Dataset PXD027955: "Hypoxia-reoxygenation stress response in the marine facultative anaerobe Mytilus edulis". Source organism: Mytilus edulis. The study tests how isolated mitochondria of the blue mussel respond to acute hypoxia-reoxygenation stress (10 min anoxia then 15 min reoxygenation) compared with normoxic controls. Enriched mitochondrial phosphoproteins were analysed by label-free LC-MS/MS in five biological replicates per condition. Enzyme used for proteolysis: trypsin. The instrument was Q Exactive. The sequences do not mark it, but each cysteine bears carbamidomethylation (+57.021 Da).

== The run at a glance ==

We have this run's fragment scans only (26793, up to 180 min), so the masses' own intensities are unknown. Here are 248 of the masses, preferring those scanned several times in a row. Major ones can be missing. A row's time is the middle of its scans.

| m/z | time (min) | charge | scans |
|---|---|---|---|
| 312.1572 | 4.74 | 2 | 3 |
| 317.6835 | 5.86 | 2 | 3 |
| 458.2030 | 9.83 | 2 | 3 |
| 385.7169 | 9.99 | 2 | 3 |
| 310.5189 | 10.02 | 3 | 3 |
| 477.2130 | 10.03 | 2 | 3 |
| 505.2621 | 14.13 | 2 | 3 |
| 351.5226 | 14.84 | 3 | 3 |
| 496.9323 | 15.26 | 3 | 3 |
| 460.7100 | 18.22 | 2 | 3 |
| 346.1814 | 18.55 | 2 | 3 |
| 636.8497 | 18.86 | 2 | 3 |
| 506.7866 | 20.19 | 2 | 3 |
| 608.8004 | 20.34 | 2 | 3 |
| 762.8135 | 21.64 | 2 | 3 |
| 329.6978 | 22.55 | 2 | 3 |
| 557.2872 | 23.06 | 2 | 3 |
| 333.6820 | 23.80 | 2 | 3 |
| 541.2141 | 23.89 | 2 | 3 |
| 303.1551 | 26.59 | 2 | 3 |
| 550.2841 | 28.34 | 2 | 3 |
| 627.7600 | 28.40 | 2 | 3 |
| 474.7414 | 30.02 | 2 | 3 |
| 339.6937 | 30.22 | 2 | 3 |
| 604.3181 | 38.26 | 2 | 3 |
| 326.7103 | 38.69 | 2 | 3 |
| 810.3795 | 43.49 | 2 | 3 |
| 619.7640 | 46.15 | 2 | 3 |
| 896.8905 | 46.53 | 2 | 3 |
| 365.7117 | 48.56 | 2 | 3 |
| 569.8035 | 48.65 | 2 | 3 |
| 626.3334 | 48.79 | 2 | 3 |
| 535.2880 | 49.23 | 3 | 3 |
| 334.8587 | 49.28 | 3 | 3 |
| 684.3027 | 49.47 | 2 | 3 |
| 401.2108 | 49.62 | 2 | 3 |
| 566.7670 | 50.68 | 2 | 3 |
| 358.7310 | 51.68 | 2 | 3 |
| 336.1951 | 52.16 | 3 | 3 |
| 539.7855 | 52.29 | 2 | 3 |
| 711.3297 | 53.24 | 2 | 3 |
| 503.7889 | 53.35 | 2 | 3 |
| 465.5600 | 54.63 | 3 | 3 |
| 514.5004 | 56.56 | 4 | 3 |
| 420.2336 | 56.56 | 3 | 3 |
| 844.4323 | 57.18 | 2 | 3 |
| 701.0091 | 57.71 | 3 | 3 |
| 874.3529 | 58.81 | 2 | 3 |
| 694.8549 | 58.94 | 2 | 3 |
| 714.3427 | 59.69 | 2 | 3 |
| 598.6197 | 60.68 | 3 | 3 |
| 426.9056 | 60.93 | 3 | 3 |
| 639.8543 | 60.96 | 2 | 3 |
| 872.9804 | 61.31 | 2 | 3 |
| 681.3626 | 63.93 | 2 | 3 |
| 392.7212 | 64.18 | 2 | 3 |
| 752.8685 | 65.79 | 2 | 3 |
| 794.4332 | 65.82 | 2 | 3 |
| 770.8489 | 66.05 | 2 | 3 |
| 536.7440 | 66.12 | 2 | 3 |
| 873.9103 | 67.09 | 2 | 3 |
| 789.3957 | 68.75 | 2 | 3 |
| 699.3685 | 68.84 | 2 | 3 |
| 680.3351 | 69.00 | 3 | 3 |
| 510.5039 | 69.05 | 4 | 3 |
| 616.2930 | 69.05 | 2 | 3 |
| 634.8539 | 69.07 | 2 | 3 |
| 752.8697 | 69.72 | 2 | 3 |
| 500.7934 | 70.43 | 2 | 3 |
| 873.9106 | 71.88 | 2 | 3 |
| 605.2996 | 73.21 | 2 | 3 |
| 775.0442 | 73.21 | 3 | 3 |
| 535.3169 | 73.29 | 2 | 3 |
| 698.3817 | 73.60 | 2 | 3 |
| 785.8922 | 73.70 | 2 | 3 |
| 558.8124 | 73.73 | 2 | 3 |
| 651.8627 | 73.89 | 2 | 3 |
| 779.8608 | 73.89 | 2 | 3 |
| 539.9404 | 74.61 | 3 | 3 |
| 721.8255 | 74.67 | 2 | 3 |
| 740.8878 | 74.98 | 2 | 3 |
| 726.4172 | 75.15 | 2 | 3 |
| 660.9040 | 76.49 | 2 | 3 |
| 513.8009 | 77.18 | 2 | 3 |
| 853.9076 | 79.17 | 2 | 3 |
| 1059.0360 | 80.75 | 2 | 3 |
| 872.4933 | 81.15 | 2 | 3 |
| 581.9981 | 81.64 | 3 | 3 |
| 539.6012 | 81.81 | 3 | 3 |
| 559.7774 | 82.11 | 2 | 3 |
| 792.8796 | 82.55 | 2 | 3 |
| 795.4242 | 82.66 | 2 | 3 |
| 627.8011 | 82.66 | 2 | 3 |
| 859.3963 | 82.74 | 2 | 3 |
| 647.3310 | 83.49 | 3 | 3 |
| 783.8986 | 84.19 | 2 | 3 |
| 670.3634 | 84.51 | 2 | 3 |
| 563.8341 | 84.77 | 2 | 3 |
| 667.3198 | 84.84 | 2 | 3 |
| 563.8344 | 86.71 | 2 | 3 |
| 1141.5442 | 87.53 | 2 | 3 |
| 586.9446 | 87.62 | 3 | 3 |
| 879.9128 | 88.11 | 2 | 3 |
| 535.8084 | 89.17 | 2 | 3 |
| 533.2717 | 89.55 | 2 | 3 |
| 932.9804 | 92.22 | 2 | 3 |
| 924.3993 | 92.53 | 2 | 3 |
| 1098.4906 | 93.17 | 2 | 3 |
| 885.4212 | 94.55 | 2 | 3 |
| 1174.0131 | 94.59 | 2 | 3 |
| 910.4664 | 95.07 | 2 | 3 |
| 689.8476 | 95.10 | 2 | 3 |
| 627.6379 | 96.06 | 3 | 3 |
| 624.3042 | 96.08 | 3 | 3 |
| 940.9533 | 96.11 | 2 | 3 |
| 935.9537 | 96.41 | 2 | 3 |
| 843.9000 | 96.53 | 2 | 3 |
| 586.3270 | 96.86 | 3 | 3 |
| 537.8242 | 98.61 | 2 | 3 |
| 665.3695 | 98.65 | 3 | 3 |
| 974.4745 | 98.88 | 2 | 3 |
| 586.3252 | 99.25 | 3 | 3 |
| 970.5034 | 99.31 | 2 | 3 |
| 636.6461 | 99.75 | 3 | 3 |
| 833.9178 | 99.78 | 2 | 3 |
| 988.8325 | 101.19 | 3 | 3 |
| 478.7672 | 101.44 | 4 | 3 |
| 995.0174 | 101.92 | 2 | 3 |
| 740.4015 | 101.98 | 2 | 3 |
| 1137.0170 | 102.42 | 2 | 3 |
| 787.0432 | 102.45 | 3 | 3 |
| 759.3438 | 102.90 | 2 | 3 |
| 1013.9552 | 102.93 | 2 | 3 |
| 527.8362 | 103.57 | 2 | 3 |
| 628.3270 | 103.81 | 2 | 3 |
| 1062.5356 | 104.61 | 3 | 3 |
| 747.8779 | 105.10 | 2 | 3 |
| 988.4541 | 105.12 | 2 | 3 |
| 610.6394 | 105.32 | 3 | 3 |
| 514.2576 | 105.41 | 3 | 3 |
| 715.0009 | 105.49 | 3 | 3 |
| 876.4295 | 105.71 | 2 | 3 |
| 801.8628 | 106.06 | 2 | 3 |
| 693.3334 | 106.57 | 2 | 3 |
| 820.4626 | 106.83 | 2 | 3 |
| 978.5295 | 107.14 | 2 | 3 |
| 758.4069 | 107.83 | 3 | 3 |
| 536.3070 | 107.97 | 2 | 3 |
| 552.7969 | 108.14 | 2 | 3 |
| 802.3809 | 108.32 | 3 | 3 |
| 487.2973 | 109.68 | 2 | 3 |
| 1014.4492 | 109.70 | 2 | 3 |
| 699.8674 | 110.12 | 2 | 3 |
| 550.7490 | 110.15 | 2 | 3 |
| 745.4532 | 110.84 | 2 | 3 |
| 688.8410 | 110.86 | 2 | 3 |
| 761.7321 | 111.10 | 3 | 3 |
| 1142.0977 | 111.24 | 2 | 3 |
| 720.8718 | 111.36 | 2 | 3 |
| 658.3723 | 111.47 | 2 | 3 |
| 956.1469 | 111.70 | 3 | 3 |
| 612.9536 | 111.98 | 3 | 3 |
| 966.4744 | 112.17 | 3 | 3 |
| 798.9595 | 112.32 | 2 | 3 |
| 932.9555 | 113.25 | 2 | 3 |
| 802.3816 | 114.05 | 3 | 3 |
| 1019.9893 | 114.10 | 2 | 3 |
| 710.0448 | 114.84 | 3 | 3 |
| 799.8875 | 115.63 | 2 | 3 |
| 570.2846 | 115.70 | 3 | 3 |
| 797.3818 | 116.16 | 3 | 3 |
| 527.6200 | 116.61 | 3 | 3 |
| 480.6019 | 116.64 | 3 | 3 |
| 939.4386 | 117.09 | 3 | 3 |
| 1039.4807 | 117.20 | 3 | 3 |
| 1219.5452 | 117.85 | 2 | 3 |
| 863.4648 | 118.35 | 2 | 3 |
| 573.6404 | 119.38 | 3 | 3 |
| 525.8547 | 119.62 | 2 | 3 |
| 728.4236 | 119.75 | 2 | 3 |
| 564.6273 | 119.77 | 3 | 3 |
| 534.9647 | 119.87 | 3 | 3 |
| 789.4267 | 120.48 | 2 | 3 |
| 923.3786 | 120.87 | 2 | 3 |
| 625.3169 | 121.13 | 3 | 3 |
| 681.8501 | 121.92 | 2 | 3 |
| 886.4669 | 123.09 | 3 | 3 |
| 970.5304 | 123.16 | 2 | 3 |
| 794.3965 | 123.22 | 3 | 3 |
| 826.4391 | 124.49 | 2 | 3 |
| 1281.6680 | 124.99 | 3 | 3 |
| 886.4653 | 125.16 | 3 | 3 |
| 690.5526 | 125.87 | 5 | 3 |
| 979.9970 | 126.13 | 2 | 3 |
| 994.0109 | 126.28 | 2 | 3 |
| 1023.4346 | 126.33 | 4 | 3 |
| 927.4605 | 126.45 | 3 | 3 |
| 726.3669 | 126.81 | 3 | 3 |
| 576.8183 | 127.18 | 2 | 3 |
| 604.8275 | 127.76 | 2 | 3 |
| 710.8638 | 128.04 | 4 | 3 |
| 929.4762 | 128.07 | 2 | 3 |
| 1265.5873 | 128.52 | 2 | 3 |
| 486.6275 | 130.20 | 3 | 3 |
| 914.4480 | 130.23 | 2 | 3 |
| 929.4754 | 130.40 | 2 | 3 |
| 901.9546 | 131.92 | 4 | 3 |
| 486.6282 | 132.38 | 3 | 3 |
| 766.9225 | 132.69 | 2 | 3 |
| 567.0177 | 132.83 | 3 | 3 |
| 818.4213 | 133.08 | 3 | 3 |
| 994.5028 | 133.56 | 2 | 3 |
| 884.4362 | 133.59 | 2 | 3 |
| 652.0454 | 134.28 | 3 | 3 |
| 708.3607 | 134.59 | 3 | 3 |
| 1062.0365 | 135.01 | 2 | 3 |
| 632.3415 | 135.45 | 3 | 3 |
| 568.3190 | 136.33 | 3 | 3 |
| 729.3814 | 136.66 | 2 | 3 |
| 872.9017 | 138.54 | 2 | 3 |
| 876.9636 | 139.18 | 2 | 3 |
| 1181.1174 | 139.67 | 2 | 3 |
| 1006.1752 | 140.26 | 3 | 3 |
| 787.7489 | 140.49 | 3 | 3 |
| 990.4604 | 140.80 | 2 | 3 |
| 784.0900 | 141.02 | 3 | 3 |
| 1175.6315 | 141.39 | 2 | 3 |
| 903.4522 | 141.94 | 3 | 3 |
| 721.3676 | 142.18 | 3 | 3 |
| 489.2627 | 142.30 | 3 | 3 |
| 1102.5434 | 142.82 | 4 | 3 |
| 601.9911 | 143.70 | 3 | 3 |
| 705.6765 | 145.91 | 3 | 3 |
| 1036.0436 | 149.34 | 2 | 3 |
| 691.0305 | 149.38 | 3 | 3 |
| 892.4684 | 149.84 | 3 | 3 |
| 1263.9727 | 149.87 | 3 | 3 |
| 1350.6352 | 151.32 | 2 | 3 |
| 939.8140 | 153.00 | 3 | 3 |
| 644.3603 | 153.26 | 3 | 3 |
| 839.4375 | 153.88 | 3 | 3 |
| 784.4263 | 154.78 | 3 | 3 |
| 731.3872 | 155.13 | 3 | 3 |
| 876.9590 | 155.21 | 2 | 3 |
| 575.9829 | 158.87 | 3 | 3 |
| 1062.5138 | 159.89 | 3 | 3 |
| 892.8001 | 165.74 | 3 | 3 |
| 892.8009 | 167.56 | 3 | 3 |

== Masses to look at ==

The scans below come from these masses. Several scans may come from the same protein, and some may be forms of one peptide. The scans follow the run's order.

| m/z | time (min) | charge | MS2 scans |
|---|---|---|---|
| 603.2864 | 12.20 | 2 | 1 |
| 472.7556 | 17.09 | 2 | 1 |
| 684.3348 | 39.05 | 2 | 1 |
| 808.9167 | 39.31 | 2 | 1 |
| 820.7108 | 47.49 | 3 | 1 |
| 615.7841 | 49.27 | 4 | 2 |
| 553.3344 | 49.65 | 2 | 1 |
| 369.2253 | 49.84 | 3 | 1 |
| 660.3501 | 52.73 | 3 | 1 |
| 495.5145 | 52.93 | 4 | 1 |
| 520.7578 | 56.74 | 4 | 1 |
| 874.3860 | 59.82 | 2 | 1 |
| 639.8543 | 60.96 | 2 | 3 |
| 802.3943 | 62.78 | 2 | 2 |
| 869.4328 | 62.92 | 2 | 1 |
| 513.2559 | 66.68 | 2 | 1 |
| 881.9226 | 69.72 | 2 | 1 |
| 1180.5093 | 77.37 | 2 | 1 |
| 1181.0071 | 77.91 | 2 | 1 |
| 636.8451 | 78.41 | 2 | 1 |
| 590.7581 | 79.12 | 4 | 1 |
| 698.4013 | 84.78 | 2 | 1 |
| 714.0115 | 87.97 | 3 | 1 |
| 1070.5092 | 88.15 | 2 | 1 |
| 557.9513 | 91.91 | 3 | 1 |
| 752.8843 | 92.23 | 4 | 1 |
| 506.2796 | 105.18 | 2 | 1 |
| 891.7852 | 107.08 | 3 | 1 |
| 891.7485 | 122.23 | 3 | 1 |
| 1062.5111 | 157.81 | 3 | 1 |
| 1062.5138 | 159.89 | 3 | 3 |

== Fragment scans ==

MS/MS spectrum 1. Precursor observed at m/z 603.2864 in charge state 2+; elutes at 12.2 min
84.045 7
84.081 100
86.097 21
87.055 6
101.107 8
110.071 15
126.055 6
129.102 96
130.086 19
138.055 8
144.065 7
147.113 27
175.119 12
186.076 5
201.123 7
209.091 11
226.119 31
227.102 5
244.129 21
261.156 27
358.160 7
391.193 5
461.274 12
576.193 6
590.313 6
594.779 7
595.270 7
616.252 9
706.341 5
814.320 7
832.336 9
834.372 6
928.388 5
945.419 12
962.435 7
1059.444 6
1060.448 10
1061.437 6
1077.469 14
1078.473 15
Annotated peaks:
147.113,y1 +K
261.156,y2 +N
461.274,y4 +SL
590.313,y5 +E
834.372,y7 +ED
962.435,y8 +Q
1077.469,y9 +D
244.129,b2 +KD
616.252,b5 +QED
832.336,b7 +ES
945.419,b8 +L
1059.444,b9 +N
129.102,y1-H2O
130.086,y1-NH3
1060.448,y9-NH3
226.119,b2-H2O
227.102,b2-NH3
814.320,b7-H2O
928.388,b8-NH3
101.107,a1
594.779,prec-NH3++
201.123,int SL
84.045,E-H2O immonium
84.081,K-NH3 immonium
86.097,L/I immonium
87.055,N immonium
1078.473,y9 isotope
Plausible peptides: {"KDQEDESLNK": 0.99}
From: ARHGDI (MEDL_63988, A0A8S3VBZ6)

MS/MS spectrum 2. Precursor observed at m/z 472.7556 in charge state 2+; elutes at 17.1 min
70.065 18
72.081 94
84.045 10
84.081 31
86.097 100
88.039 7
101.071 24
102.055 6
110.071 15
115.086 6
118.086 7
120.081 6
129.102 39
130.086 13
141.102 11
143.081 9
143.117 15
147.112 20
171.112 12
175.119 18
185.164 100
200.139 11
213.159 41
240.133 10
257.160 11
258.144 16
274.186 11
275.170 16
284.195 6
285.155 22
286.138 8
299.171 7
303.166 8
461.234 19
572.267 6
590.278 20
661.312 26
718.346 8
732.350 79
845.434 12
Annotated peaks:
147.112,y1 +K
275.170,y2 +Q
461.234,y4 +GE
590.278,y5 +E
661.312,y6 +A
732.350,y7 +A
845.434,y8 +I
213.159,b2 +VI
284.195,b3 +A
129.102,y1-H2O
130.086,y1-NH3
257.160,y2-H2O
258.144,y2-NH3
572.267,y5-H2O
185.164,a2
115.086,int AA-CO
143.081,int AA
72.081,V immonium
84.045,E-H2O immonium
84.081,K-NH3 immonium
86.097,L/I immonium
101.071,Q immonium
102.055,E immonium
Plausible peptides: {"VIAAEGEQK": 0.70, "VLAAEGEQK": 0.30}
The sequence fits with Ile and with Leu.
From: STOM (MEDL_7765, A0A8S3QC09)

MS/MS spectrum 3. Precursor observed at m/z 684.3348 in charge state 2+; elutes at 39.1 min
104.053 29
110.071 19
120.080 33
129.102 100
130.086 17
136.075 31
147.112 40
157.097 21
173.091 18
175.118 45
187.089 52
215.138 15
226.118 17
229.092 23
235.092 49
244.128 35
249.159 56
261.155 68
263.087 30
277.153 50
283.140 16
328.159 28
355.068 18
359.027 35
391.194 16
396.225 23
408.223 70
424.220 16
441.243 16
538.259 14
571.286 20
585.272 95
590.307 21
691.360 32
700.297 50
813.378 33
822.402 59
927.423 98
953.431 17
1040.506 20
Annotated peaks:
175.118,y1 +R
585.272,y5
700.297,y6 +N[Deamidated]
813.378,y7 +L
927.423,y8 +N
1040.506,y9 +I
157.097,b2 +VG
328.159,b4 +GN
441.243,b5 +I
424.220,b5-NH3
538.259,b6-NH3
822.402,b9-H2O
129.102,a2
229.092,int GGN
110.071,H immonium
Plausible peptides: {"VGGNINLN[Deamidated]GTHDR": 0.99}
From: small monomeric GTPase (MEDL_33982, A0A8S3SG42)

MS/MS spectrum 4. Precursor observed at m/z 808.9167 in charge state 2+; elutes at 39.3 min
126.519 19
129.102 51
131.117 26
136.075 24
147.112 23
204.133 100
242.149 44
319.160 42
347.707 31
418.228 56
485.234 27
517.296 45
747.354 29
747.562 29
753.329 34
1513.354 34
Annotated peaks:
147.112,y1 +K
204.133,y2 +G
319.160,y3 +D
418.228,y4 +V
517.296,y5 +V
242.149,b2 +LQ
129.102,y1-H2O
Plausible peptides: {"LQSNSSQNQIVVDGK": 0.90}
From: Uncharacterized protein (MEDL_67996, A0A8S3VFI5)

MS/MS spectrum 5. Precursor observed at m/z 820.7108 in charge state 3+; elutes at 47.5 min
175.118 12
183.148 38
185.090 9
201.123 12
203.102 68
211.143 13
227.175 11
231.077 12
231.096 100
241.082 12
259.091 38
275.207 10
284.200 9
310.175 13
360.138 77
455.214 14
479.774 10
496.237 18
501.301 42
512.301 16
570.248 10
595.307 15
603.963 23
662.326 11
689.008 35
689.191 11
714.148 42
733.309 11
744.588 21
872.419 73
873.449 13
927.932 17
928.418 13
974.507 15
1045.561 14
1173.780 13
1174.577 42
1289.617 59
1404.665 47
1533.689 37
Annotated peaks:
275.207,y2 +KK
501.301,y4 +PE
974.507,y8
1045.561,y9 +A
1174.577,y10 +E
1289.617,y11 +D
1404.665,y12 +D
1533.689,y13 +E
872.419,y15++ +PI
231.096,b2 +TE
360.138,b3 +E
927.932,y16-H2O++
928.418,y16-NH3++
570.248,b5-H2O
203.102,a2
183.148,int PI-CO
211.143,int PI
241.082,int EE-H2O
259.091,int EE
455.214,int VEEP
Plausible peptides: {"TEEVEEPIEDDEATKDEPEKK": 0.99}
From: HSP90B (MEDL_30204, A0A8S3S5L7)

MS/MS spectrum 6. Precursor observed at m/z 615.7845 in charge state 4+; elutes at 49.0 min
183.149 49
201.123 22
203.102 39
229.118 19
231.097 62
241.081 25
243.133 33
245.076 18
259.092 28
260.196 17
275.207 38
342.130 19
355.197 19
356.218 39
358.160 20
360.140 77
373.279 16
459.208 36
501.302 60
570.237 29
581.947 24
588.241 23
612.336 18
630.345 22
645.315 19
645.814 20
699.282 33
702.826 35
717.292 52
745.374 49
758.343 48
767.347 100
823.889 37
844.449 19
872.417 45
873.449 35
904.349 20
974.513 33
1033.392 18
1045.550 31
Same neutral mass as scan 5, at another charge, but 2 min later. The peaks in common include that scan's b2, b3, y2, y4, y8, y9 and y15++.
Annotated peaks:
275.207,y2 +KK
501.302,y4 +PE
630.345,y5 +E
745.374,y6 +D
974.513,y8 +TK
1045.550,y9 +A
645.315,y11++ +DE
702.826,y12++ +D
767.347,y13++ +E
823.889,y14++ +I
872.417,y15++ +P
581.947,y15+++
231.097,b2 +TE
360.140,b3 +E
459.208,b4 +V
717.292,b6 +EE
612.336,y5-H2O
758.343,y13-H2O++
342.130,b3-H2O
570.237,b5-H2O
699.282,b6-H2O
203.102,a2
201.123,int EV-CO
229.118,int EV
241.081,int EE-H2O
243.133,int IE
245.076,int ED
259.092,int EE
355.197,int PEK
358.160,int EEV
645.814,y11++ isotope
Plausible peptides: {"TEEVEEPIEDDEATKDEPEKK": 0.99}
From: HSP90B (MEDL_30204, A0A8S3S5L7)

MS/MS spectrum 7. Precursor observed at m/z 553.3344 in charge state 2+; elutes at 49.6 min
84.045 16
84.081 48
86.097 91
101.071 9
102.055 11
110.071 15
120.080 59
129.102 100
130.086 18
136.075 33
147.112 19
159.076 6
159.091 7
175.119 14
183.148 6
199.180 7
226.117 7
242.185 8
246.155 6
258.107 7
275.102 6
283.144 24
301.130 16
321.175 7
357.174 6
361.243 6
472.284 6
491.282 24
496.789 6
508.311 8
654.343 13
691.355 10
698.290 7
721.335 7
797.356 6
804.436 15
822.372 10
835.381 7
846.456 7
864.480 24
Annotated peaks:
147.112,y1 +K
361.243,y3 +TI
508.311,y4 +F
864.480,y7 +EQV
496.789,y8++ +K
242.185,b2 +LK
129.102,y1-H2O
130.086,y1-NH3
491.282,y4-NH3
357.174,int EQV
84.045,E-H2O immonium
84.081,K-NH3 immonium
86.097,L/I immonium
101.071,Q immonium
102.055,E immonium
120.080,F immonium
Plausible peptides: {"LKEQVFTIK": 0.99}
From: ARHGDI (MEDL_63988, A0A8S3VBZ6)

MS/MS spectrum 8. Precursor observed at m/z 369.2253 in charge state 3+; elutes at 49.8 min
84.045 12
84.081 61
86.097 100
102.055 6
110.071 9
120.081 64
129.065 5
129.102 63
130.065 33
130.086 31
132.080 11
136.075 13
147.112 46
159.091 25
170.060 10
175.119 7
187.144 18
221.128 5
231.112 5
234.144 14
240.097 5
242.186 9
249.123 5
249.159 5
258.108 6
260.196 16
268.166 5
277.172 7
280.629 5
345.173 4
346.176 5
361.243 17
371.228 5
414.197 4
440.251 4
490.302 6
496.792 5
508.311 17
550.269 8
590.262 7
The same neutral mass as scan 7, in a different charge state and at about the same time. Shared peaks include that scan's b2, y1, y3, y4 and y8++.
Annotated peaks:
147.112,y1 +K
260.196,y2 +I
361.243,y3 +T
508.311,y4 +F
496.792,y8++
242.186,b2 +LK
371.228,b3 +E
129.102,y1-H2O
130.086,y1-NH3
490.302,y4-H2O
221.128,int FT-CO
231.112,int FT-H2O
240.097,int EQ-H2O
249.123,int FT
258.108,int EQ
84.045,E-H2O immonium
84.081,K-NH3 immonium
86.097,L/I immonium
102.055,E immonium
120.081,F immonium
Plausible peptides: {"LKEQVFTIK": 0.99}
From: ARHGDI (MEDL_63988, A0A8S3VBZ6)

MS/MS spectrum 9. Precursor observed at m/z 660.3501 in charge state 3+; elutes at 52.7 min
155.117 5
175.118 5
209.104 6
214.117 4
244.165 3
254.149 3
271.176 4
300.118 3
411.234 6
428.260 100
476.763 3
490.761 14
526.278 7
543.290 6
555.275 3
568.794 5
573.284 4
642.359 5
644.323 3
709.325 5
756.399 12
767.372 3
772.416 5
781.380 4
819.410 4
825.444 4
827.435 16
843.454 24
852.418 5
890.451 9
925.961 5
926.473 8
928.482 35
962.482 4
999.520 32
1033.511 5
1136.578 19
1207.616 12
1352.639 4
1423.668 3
Annotated peaks:
175.118,y1 +R
428.260,y4 +PVG
543.290,y5 +D
642.359,y6 +V
756.399,y7 +N
827.435,y8 +A
928.482,y9 +T
999.520,y10 +A
1136.578,y11 +H
568.794,y11++
1207.616,y12 +A
819.410,y16++
890.451,y18++ +AA
925.961,y19++ +A
271.176,b3 +KAA
772.416,b8
843.454,b9 +A
490.761,b10++ +H
526.278,b11++ +A
411.234,y4-NH3
254.149,b3-NH3
825.444,b9-H2O
209.104,int AH
214.117,int NV
Plausible peptides: {"KAAADTTLAHATANVDPVGR": 0.99}
From: Guanine nucleotide-binding protein subunit beta (MEDL_43273, A0A8S3TNI9)

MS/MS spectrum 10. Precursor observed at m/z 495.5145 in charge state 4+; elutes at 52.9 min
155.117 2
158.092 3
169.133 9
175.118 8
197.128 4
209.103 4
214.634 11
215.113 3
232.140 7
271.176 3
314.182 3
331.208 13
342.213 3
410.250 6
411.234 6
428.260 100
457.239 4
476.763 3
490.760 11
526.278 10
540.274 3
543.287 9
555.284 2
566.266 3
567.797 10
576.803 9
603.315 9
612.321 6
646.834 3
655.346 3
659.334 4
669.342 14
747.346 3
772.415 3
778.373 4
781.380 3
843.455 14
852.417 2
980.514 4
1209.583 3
The same neutral mass as scan 9, in a different charge state and at about the same time. Recurring here: that scan's b3, b8, b9, b10++, b11++, y1, y4 and y5.
Annotated peaks:
175.118,y1 +R
232.140,y2 +G
331.208,y3 +V
428.260,y4 +P
214.634,y4++
543.287,y5 +D
271.176,b3 +KAA
342.213,b4 +A
457.239,b5 +D
659.334,b7 +TT
772.415,b8 +L
843.455,b9 +A
980.514,b10 +H
490.760,b10++
526.278,b11++ +A
576.803,b12++ +T
612.321,b13++ +A
669.342,b14++ +N
158.092,y1-NH3
215.113,y2-NH3
314.182,y3-NH3
410.250,y4-H2O
411.234,y4-NH3
540.274,b6-H2O
567.797,b12-H2O++
603.315,b13-H2O++
169.133,int PV-CO
197.128,int PV
209.103,int AH
Plausible peptides: {"KAAADTTLAHATANVDPVGR": 0.99}
From: Guanine nucleotide-binding protein subunit beta (MEDL_43273, A0A8S3TNI9)

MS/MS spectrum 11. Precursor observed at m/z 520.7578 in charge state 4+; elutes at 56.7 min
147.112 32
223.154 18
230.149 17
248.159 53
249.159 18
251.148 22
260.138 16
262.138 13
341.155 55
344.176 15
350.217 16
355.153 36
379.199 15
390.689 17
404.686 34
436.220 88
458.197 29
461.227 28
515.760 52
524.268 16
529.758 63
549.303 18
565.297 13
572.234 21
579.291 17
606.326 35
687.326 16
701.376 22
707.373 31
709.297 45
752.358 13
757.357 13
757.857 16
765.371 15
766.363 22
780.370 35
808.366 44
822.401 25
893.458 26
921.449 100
Annotated peaks:
147.112,y1 +K
248.159,y2 +T
379.199,y3 +M
436.220,y4 +G
549.303,y5 +I
606.326,y6 +G
707.373,y7 +T
822.401,y8 +D
458.197,b4
572.234,b5 +N
709.297,b6 +H
355.153,b6++
808.366,b7 +V
404.686,b7++
921.449,b8 +L
461.227,b8++
529.758,b9++ +H
579.291,b10++ +V
687.326,b12++ +TD
766.363,b14++ +TG
230.149,y2-H2O
757.357,b14-H2O++
780.370,a7
893.458,a8
223.154,int LH-CO
251.148,int LH
350.217,int HVL
757.857,b14-H2O++ isotope
Plausible peptides: {"ADRDNHVLHVTDTGIGMTK": 0.90}
From: HSP90B (MEDL_30204, A0A8S3S5L7)

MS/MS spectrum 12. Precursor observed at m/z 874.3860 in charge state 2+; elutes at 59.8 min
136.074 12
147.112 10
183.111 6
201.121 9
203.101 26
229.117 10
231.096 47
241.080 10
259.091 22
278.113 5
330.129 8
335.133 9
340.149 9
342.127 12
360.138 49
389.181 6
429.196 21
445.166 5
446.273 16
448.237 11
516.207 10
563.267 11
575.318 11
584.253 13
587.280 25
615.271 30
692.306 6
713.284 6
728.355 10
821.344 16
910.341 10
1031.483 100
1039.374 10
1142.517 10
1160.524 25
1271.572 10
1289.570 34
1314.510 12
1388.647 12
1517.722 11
Annotated peaks: nothing assigned
Plausible peptides: no confident match

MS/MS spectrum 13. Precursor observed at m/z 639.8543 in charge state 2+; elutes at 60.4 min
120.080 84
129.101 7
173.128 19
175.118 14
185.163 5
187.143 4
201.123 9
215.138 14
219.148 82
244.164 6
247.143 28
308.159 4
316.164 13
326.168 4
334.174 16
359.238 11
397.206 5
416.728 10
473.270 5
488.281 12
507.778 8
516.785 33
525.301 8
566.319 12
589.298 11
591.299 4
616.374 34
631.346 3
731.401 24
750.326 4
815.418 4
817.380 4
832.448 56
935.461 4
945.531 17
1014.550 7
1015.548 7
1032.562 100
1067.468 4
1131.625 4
Annotated peaks:
175.118,y1 +R
359.238,y3 +AL
488.281,y4 +E
616.374,y5 +K
731.401,y6 +D
832.448,y7 +T
416.728,y7++
945.531,y8 +L
473.270,y8++
1032.562,y9 +S
516.785,y9++
1131.625,y10 +V
566.319,y10++
247.143,b2 +FV
334.174,b3 +S
815.418,y7-NH3
1014.550,y9-H2O
507.778,y9-H2O++
316.164,b3-H2O
219.148,a2
173.128,int SL-CO
187.143,int LT-CO
201.123,int SL
215.138,int LT
120.080,F immonium
1015.548,y9-H2O isotope
Plausible peptides: {"FVSLTDKEALR": 0.99}
From: HSP90B (MEDL_30204, A0A8S3S5L7)

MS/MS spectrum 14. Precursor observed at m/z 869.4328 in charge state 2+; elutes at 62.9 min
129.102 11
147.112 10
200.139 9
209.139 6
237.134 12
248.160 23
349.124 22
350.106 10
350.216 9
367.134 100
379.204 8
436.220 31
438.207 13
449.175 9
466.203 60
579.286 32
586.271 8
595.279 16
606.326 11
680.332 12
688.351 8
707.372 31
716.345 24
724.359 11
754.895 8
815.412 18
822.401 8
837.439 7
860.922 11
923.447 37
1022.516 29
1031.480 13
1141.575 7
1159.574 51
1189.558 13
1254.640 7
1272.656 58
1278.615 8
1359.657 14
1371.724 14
Relative to scan 11, the neutral mass is about 342.15 Da lighter. Shared peaks include that scan's y1, y2, y3, y4, y6, y7 and y8. Moved by the same mass, divided by the ion's charge: scan 11's b8 to 579.286 (b5 here), b14++ to 595.279 (b11++ here).
Annotated peaks:
147.112,y1 +K
248.160,y2 +T
379.204,y3 +M
436.220,y4 +G
606.326,y6 +GI
707.372,y7 +T
822.401,y8 +D
923.447,y9 +T
1022.516,y10 +V
1159.574,y11 +H
1272.656,y12 +L
1371.724,y13 +V
754.895,y14++ +H
367.134,b3 +DNH
466.203,b4 +V
579.286,b5 +L
716.345,b6 +H
815.412,b7 +V
1031.480,b9 +TD
1189.558,b11 +TG
595.279,b11++
1359.657,b13 +IG
680.332,b13++
129.102,y1-H2O
1254.640,y12-H2O
349.124,b3-H2O
350.106,b3-NH3
449.175,b4-NH3
586.271,b11-H2O++
438.207,a4
688.351,a6
860.922,prec-NH3++
209.139,int HV-CO
237.134,int HV
350.216,int HVL
Plausible peptides: {"DNHVLHVTDTGIGMTK": 0.99}
From: HSP90B (MEDL_30204, A0A8S3S5L7)

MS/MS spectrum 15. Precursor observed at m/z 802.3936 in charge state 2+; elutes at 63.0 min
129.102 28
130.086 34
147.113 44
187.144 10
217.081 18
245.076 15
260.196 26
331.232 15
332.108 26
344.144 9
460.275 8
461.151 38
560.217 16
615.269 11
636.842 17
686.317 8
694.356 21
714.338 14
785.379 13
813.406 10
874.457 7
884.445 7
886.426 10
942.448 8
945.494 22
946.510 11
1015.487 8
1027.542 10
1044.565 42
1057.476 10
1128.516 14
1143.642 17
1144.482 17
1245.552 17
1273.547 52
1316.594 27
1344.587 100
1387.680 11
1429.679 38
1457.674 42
Annotated peaks:
147.113,y1 +K
260.196,y2 +I
331.232,y3 +A
460.275,y4 +E
874.457,y7 +REE
945.494,y8 +A
1044.565,y9 +V
1143.642,y10 +V
636.842,y11++ +E
694.356,y12++ +D
217.081,b2 +TD
332.108,b3 +D
461.151,b4 +E
560.217,b5 +V
886.426,b8 +VAR
1273.547,b11 +EEE
1344.587,b12 +A
1457.674,b13 +I
129.102,y1-H2O
130.086,y1-NH3
1027.542,y9-NH3
1245.552,a11
1316.594,a12
1429.679,a13
245.076,int DE
344.144,int DEV
Plausible peptides: {"TDDEVVAREEEAIK": 0.99}
From: HSP90B (MEDL_30204, A0A8S3S5L7)

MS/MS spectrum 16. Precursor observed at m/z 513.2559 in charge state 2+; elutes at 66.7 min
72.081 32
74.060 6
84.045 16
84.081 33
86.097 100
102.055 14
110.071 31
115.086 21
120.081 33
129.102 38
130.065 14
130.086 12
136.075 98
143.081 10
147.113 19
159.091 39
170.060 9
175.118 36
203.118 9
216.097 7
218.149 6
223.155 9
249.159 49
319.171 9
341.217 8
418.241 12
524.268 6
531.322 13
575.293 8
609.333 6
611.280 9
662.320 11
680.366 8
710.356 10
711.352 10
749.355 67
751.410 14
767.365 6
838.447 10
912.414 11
Annotated peaks:
175.118,y1 +R
575.293,y4 +WVD
662.320,y5 +S
749.355,y6 +S
912.414,y7 +Y
249.159,a2
72.081,V immonium
86.097,L/I immonium
136.075,Y immonium
159.091,W immonium
Plausible peptides: {"LYSSWVDR": 0.99}
From: PIK3AP1 (MEDL_35201, A0A8S3SNU5)

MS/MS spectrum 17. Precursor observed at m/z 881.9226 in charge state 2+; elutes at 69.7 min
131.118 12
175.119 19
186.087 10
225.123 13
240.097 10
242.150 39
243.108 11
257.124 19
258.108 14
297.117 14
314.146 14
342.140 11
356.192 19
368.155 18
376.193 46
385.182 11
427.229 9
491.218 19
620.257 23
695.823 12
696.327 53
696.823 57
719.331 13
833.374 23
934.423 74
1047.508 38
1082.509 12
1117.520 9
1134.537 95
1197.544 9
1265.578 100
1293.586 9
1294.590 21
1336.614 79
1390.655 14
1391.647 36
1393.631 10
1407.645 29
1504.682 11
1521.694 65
Annotated peaks:
175.119,y1 +R
376.193,y3 +SN
491.218,y4 +D
620.257,y5 +E
719.331,y6 +V
833.374,y7 +N
934.423,y8 +T
1047.508,y9 +I
1134.537,y10 +S
1265.578,y11 +M
1336.614,y12 +A
1407.645,y13 +A
1521.694,y14 +N
242.150,b2 +IQ
356.192,b3 +N
427.229,b4 +A
1117.520,y10-NH3
225.123,b2-NH3
186.087,int NA
243.108,int QN
257.124,int NAA
314.146,int QNA
385.182,int QNAA
Plausible peptides: {"IQNAAMSITNVEDSNR": 0.99}
From: STOM (MEDL_7765, A0A8S3QC09)

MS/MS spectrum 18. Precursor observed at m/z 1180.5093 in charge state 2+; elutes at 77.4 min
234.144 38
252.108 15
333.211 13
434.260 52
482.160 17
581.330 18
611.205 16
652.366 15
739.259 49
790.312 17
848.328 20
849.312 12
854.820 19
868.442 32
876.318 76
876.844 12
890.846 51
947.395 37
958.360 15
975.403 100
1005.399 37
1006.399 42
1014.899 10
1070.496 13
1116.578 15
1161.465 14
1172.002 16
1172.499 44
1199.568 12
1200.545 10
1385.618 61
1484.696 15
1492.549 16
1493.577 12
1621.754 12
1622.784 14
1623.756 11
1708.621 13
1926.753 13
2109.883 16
Annotated peaks:
234.144,y2 +SK
333.211,y3 +V
434.260,y4 +T
581.330,y5 +F
652.366,y6 +A
868.442,y8 +SE
1070.496,y10 +SD
1385.618,y12 +WE
1484.696,y13 +V
1621.754,y14 +H
252.108,b2 +HN
482.160,b4 +DD
611.205,b5 +E
739.259,b6 +Q
876.318,b7 +H
975.403,b8 +V
1161.465,b9 +W
1492.549,b12 +ESD
790.312,b13++ +S
1708.621,b14 +E
854.820,b14++
1926.753,b16 +AF
958.360,b8-NH3
1005.399,b17-H2O++
848.328,a7
947.395,a8
1172.002,prec-NH3++
1172.499,prec-NH3++ isotope
Plausible peptides: {"HNDDEQHVWESDSEAFTVSK": 0.99}
From: HSP90B (MEDL_30204, A0A8S3S5L7)

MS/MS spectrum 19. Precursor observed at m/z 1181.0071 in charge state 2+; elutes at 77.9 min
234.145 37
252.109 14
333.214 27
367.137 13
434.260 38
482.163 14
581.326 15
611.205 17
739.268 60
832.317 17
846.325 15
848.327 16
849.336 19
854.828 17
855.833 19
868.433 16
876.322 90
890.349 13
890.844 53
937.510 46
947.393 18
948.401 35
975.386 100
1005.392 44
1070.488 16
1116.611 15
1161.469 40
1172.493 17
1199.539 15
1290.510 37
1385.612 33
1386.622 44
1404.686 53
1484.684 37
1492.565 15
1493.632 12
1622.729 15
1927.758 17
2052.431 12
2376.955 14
Annotated peaks:
234.145,y2 +SK
333.214,y3 +V
434.260,y4 +T
581.326,y5 +F
868.433,y8 +SEA
1070.488,y10 +SD
1199.539,y11 +E
1385.612,y12 +W
1484.684,y13 +V
252.109,b2 +HN
367.137,b3 +D
482.163,b4 +D
611.205,b5 +E
739.268,b6 +Q
876.322,b7 +H
975.386,b8 +V
1161.469,b9 +W
1290.510,b10 +E
1492.565,b12 +SD
854.828,b14++ +SE
890.349,b15++ +A
846.325,b14-NH3++
1005.392,b17-H2O++
848.327,a7
947.393,a8
849.336,a7 isotope
890.844,b15++ isotope
948.401,a8 isotope
1386.622,y12 isotope
Plausible peptides: {"HNDDEQHVWESDSEAFTVSK isolated at M+1": 0.99}
From: HSP90B (MEDL_30204, A0A8S3S5L7)

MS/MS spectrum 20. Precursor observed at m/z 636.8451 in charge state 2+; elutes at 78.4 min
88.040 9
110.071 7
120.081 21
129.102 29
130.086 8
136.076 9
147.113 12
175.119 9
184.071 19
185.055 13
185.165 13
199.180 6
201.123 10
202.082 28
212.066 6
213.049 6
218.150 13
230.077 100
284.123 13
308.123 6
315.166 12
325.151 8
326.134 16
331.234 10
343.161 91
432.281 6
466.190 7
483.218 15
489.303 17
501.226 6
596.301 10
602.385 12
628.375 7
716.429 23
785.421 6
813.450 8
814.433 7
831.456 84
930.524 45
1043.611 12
Annotated peaks:
147.113,y1 +K
218.150,y2 +A
331.234,y3 +I
432.281,y4 +T
489.303,y5 +G
602.385,y6 +L
716.429,y7 +N
831.456,y8 +N[Deamidated]
930.524,y9 +V
1043.611,y10 +L
230.077,b2 +ND
343.161,b3 +L
129.102,y1-H2O
130.086,y1-NH3
201.123,y2-NH3
813.450,y8-H2O
814.433,y8-NH3
212.066,b2-H2O
213.049,b2-NH3
325.151,b3-H2O
326.134,b3-NH3
202.082,a2
315.166,a3
88.040,D immonium
Plausible peptides: {"NDLVN[Deamidated]NLGTIAK": 0.95, "NDLVNN[Deamidated]LGTIAK": 0.05}
The site of the modification is ambiguous.
From: HSP90B (MEDL_30204, A0A8S3S5L7)

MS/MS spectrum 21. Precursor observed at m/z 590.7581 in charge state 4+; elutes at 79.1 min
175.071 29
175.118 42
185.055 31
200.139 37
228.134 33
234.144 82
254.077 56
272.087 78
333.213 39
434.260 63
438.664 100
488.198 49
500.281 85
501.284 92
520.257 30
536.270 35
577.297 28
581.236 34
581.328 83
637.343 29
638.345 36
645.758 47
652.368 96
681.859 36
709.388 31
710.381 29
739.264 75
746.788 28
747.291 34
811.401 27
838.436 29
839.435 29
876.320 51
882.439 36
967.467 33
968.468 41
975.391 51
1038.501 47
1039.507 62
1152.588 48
The same neutral mass as scan 18, at another charge, but 2 min later. Recurring here: scan 18's b6, b7, b8, y2, y3, y4, y5 and y6.
Annotated peaks:
234.144,y2 +SK
333.213,y3 +V
434.260,y4 +T
581.328,y5 +F
652.368,y6 +A
739.264,b6
876.320,b7 +H
438.664,b7++
975.391,b8 +V
488.198,b8++
581.236,b9++ +W
645.758,b10++ +E
746.788,b12++ +SD
747.291,b12++ isotope
Plausible peptides: {"HNDDEQHVWESDSEAFTVSK": 0.99}
From: HSP90B (MEDL_30204, A0A8S3S5L7)

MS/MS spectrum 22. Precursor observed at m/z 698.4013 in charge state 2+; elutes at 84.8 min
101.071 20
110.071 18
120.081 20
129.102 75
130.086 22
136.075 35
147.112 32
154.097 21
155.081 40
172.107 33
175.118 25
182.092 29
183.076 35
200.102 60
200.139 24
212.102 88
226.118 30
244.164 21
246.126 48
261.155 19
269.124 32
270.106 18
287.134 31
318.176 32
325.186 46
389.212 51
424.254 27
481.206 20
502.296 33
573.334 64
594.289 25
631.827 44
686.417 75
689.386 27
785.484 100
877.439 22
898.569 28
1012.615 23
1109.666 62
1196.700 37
Annotated peaks:
147.112,y1 +K
261.155,y2 +N
318.176,y3 +G
389.212,y4 +A
502.296,y5 +L
573.334,y6 +A
686.417,y7 +I
785.484,y8 +V
898.569,y9 +I
1012.615,y10 +N
1109.666,y11 +P
1196.700,y12 +S
200.102,b2 +QA
287.134,b3 +S
129.102,y1-H2O
130.086,y1-NH3
182.092,b2-H2O
183.076,b2-NH3
269.124,b3-H2O
270.106,b3-NH3
481.206,b5-NH3
594.289,b6-NH3
101.071,a1
172.107,a2
212.102,int PN
325.186,int PNI
424.254,int PNIV
Plausible peptides: {"QASPNIVIALAGNK": 0.99}
From: small monomeric GTPase (MEDL_33982, A0A8S3SG42)

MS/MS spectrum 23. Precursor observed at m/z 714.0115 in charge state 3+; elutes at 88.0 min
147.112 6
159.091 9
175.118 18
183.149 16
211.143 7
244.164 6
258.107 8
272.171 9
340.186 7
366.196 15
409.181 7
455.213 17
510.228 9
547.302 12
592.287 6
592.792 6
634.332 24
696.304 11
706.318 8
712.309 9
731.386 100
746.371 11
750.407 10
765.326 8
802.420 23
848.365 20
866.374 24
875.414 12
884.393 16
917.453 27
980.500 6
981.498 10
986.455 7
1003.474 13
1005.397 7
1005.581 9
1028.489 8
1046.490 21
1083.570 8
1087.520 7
Annotated peaks:
175.118,y1 +R
547.302,y5
634.332,y6 +S
731.386,y7 +P
366.196,y7++
802.420,y8 +A
917.453,y9 +D
1046.490,y10 +E
409.181,b4
510.228,b5 +T
696.304,b6 +W
884.393,b8 +ST
1028.489,y10-H2O
765.326,b7-H2O
866.374,b8-H2O
183.149,int PI-CO
211.143,int PI
340.186,int PIE
455.213,int PIED
159.091,W immonium
Plausible peptides: {"AEAHTWSTPIEDAPSGMLAR": 0.99}
From: ARHGDI (MEDL_63988, A0A8S3VBZ6)

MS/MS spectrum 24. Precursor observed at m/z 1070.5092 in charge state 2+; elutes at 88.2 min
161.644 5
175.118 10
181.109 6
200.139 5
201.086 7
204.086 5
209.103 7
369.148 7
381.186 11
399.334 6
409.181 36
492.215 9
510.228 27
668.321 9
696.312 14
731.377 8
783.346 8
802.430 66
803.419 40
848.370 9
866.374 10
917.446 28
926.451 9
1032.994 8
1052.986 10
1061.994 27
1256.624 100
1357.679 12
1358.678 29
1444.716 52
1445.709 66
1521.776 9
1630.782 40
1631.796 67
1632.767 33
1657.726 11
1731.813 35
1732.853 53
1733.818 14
The same neutral mass as scan 23, at another charge and at about the same time. The peaks in common include scan 23's b4, b5, b6, y1, y7, y8 and y9.
Annotated peaks:
175.118,y1 +R
731.377,y7
802.430,y8 +A
917.446,y9 +D
1256.624,y12 +PIE
1357.679,y13 +T
1444.716,y14 +S
1630.782,y15 +W
1731.813,y16 +T
201.086,b2 +AE
409.181,b4 +AH
510.228,b5 +T
696.312,b6 +W
783.346,b7 +S
926.451,y17-NH3++
492.215,b5-H2O
866.374,b8-H2O
381.186,a4
1061.994,prec-NH3++
181.109,int AH-CO
209.103,int AH
1445.709,y14 isotope
1631.796,y15 isotope
Plausible peptides: {"AEAHTWSTPIEDAPSGMLAR": 0.99}
From: ARHGDI (MEDL_63988, A0A8S3VBZ6)

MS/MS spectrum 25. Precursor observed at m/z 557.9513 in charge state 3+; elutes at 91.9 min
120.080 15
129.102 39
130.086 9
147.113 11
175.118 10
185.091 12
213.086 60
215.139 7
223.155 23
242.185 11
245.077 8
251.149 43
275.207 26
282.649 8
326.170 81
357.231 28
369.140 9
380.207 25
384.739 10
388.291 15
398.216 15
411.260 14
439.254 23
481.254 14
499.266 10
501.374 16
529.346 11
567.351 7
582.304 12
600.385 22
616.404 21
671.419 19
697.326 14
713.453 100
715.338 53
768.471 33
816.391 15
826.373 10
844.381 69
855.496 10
Annotated peaks:
175.118,y1 +R
529.346,y4 +IQL
600.385,y5 +A
671.419,y6 +A
768.471,y7 +P
384.739,y7++
855.496,y8 +S
369.140,b4-H2O
Plausible peptides: {"EAADVMAESPAAIQLR": 0.90}
From: STOM (MEDL_7765, A0A8S3QC09)

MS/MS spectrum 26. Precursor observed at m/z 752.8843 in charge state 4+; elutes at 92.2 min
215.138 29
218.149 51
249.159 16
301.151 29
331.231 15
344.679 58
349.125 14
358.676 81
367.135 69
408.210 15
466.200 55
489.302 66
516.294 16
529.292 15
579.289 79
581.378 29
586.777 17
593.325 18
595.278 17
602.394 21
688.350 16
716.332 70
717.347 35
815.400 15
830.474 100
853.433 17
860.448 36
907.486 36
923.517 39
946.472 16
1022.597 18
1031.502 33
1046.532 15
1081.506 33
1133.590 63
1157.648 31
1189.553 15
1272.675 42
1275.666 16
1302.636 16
Annotated peaks:
218.149,y2 +AK
331.231,y3 +I
489.302,y5 +GT
602.394,y6 +L
830.474,y8 +NN
1157.648,y11 +DLV
1272.675,y12 +N[Deamidated]
853.433,y16++
1046.532,y20++
367.135,b3 +DNH
466.200,b4 +V
579.289,b5 +L
358.676,b6++ +H
815.400,b7 +V
408.210,b7++
1031.502,b9 +TD
1189.553,b11 +TG
595.278,b11++
1302.636,b12 +I
349.125,b3-H2O
586.777,b11-NH3++
215.138,int TI
Plausible peptides: {"DNHVLHVTDTGIGM[Oxidation]TKN[Deamidated]DLVNNLGTIAK isolated at M+1": 0.90}
From: HSP90B (MEDL_30204, A0A8S3S5L7)

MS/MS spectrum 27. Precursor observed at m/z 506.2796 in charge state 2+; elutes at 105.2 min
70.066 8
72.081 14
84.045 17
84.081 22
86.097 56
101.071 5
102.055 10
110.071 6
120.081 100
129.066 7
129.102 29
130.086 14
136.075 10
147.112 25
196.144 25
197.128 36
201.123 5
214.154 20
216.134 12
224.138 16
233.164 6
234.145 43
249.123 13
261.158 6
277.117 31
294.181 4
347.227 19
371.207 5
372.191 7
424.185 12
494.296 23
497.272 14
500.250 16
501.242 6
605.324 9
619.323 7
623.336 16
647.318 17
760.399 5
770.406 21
Annotated peaks: nothing assigned
Plausible peptides: no confident match

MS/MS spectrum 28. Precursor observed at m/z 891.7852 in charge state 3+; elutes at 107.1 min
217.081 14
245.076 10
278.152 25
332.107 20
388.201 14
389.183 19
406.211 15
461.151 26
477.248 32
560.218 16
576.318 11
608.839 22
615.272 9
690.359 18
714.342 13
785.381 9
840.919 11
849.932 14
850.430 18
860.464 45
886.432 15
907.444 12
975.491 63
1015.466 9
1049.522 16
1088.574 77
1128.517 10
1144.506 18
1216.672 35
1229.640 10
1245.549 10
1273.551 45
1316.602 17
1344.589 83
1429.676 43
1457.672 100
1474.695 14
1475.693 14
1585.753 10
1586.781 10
Against scan 15, this peptide measures about 1069.56 Da heavier. Recurring here: that scan's b2, b3, b4, b5, b8, b11, b12 and b13. Moved by the same mass: that scan's y1 to 1216.672 (y11 here).
Annotated peaks:
278.152,y2 +MK
406.211,y3 +Q
477.248,y4 +A
576.318,y5 +V
690.359,y6 +N
860.464,y8 +GL
975.491,y9 +D
1088.574,y10 +L
1216.672,y11 +K
608.839,y11++
217.081,b2 +TD
332.107,b3 +D
461.151,b4 +E
560.218,b5 +V
886.432,b8 +VAR
1015.466,b9 +E
1144.506,b10 +E
1273.551,b11 +E
1344.589,b12 +A
1457.672,b13 +I
1585.753,b14 +K
849.932,b15++ +L
907.444,b16++ +D
1049.522,b19++ +GLN
388.201,y3-H2O
389.183,y3-NH3
840.919,b15-H2O++
1245.549,a11
1316.602,a12
1429.676,a13
245.076,int DE
850.430,b15++ isotope
Plausible peptides: {"TDDEVVAREEEAIKLDGLNVAQMK": 0.99}
From: HSP90B (MEDL_30204, A0A8S3S5L7)

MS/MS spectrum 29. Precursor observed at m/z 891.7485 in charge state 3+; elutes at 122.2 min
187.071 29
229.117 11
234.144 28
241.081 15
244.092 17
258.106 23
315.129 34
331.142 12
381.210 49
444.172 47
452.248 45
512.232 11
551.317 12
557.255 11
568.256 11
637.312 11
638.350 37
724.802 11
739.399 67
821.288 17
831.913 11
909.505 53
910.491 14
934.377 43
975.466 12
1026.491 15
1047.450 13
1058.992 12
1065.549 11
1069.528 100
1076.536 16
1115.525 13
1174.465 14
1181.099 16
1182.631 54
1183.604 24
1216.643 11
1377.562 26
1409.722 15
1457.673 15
Annotated peaks:
234.144,y2 +SK
381.210,y3 +F
452.248,y4 +A
551.317,y5 +V
638.350,y6 +S
739.399,y7 +T
909.505,y9 +GI
1069.528,y10 +C
1182.631,y11 +I
831.913,y15++
1058.992,y19++
1115.525,y20++ +I
187.071,b2 +AD
315.129,b3 +Q
444.172,b4 +E
557.255,b5 +I
229.117,int N[Deamidated]I
244.092,int DQ
258.106,int QE
331.142,int ICG
Plausible peptides: {"ADQEIGM[Oxidation]YSHDN[Deamidated]IICGITSVAFSK": 0.85, "something else": 0.15}
From: Guanine nucleotide-binding protein subunit beta (MEDL_43273, A0A8S3TNI9)

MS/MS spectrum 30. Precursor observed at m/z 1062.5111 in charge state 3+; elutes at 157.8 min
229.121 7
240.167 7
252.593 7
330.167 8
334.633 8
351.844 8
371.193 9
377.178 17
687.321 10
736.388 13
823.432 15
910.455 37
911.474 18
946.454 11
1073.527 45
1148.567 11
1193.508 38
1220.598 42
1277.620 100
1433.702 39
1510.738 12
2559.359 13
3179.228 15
Annotated peaks:
377.178,y3 +SDR
823.432,y7
1073.527,y9 +YS
1220.598,y10 +F
1277.620,y11 +G
1433.702,y13 +GV
371.193,b4
1193.508,b12
229.121,int DL
330.167,int TDL
Plausible peptides: {"LGEASSATEMTDLIGQFGVGFYSSFLVSDR isolated at M+1": 0.90}
From: HSP90B (MEDL_30204, A0A8S3S5L7)

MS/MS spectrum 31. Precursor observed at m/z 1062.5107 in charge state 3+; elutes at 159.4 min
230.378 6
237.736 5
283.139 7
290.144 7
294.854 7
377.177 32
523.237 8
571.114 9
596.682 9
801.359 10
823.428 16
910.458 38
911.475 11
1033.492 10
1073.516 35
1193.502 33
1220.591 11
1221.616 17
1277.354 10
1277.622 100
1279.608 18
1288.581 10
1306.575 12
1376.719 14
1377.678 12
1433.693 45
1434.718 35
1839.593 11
Annotated peaks:
290.144,y2 +DR
377.177,y3 +S
823.428,y7
910.458,y8 +S
1073.516,y9 +Y
1220.591,y10 +F
1277.622,y11 +G
1433.693,y13 +GV
1193.502,b12
1306.575,b13 +L
1288.581,b13-H2O
Plausible peptides: {"LGEASSATEMTDLIGQFGVGFYSSFLVSDR isolated at M+1": 0.90}
From: HSP90B (MEDL_30204, A0A8S3S5L7)

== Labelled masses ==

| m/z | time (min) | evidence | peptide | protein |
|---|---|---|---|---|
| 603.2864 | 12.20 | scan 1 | KDQEDESLNK | ARHGDI (A0A8S3VBZ6) |
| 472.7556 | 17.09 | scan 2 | VIAAEGEQK (I or L uncertain) | STOM (A0A8S3QC09) |
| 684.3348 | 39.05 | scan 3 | VGGNINLN[Deamidated]GTHDR | small monomeric GTPase (A0A8S3SG42) |
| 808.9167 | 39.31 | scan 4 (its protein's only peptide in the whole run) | LQSNSSQNQIVVDGK | Uncharacterized protein (A0A8S3VFI5) (rests on one peptide) |
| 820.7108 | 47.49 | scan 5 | TEEVEEPIEDDEATKDEPEKK | HSP90B (A0A8S3S5L7) |
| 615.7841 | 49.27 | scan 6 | TEEVEEPIEDDEATKDEPEKK | HSP90B (A0A8S3S5L7) |
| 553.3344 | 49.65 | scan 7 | LKEQVFTIK | ARHGDI (A0A8S3VBZ6) |
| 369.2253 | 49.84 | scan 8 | LKEQVFTIK | ARHGDI (A0A8S3VBZ6) |
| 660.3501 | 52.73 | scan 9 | KAAADTTLAHATANVDPVGR | Guanine nucleotide-binding protein subunit beta (A0A8S3TNI9) |
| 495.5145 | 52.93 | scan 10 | KAAADTTLAHATANVDPVGR | Guanine nucleotide-binding protein subunit beta (A0A8S3TNI9) |
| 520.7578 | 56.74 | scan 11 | ADRDNHVLHVTDTGIGMTK | HSP90B (A0A8S3S5L7) |
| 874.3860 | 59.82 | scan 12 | unlabelled | - |
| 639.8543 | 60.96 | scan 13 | FVSLTDKEALR | HSP90B (A0A8S3S5L7) |
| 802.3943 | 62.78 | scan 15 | TDDEVVAREEEAIK | HSP90B (A0A8S3S5L7) |
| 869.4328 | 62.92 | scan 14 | DNHVLHVTDTGIGMTK | HSP90B (A0A8S3S5L7) |
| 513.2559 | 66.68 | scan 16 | LYSSWVDR | PIK3AP1 (A0A8S3SNU5) |
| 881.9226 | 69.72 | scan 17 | IQNAAMSITNVEDSNR | STOM (A0A8S3QC09) |
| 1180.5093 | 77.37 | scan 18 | HNDDEQHVWESDSEAFTVSK | HSP90B (A0A8S3S5L7) |
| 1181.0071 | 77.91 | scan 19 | HNDDEQHVWESDSEAFTVSK isolated at M+1 | HSP90B (A0A8S3S5L7) |
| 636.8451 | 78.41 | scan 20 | NDLVN[Deamidated]NLGTIAK (site uncertain) | HSP90B (A0A8S3S5L7) |
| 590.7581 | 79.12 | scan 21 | HNDDEQHVWESDSEAFTVSK | HSP90B (A0A8S3S5L7) |
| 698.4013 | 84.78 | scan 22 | QASPNIVIALAGNK | small monomeric GTPase (A0A8S3SG42) |
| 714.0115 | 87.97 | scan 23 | AEAHTWSTPIEDAPSGMLAR | ARHGDI (A0A8S3VBZ6) |
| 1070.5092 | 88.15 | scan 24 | AEAHTWSTPIEDAPSGMLAR | ARHGDI (A0A8S3VBZ6) |
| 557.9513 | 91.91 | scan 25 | EAADVMAESPAAIQLR | STOM (A0A8S3QC09) |
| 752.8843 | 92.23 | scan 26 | DNHVLHVTDTGIGM[Oxidation]TKN[Deamidated]DLVNNLGTIAK isolated at M+1 | HSP90B (A0A8S3S5L7) |
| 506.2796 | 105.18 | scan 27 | unlabelled | - |
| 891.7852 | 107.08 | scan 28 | TDDEVVAREEEAIKLDGLNVAQMK | HSP90B (A0A8S3S5L7) |
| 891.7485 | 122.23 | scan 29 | ADQEIGM[Oxidation]YSHDN[Deamidated]IICGITSVAFSK | Guanine nucleotide-binding protein subunit beta (A0A8S3TNI9) |
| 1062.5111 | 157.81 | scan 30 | LGEASSATEMTDLIGQFGVGFYSSFLVSDR isolated at M+1 | HSP90B (A0A8S3S5L7) |
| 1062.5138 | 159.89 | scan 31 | LGEASSATEMTDLIGQFGVGFYSSFLVSDR isolated at M+1 | HSP90B (A0A8S3S5L7) |

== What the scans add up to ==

- Scans 1, 7, 8, 23 and 24: 3 peptides of ARHGDI (MEDL_63988, A0A8S3VBZ6). These scans cover residues 37-46, 128-136 and 185-204 of its 235 residues.
- Scans 2, 17 and 25: 3 peptides of STOM (MEDL_7765, A0A8S3QC09). These scans cover residues 372-387, 467-475 and 482-497 of its 540 residues.
- Scans 3 and 22: 2 peptides of small monomeric GTPase (MEDL_33982, A0A8S3SG42). These scans cover residues 121-134 and 194-206 of its 215 residues.
- Scans 5, 6, 11, 13, 14, 15, 18, 19, 20, 21, 26, 28, 30 and 31: 10 peptides of HSP90B (MEDL_30204, A0A8S3S5L7). These scans cover residues 46-69, 119-129, 140-170, 180-209, 216-235 and 287-307 of its 312 residues.
- Scans 9, 10 and 29: 2 peptides of Guanine nucleotide-binding protein subunit beta (MEDL_43273, A0A8S3TNI9). These scans cover residues 36-55 and 270-293 of its 353 residues.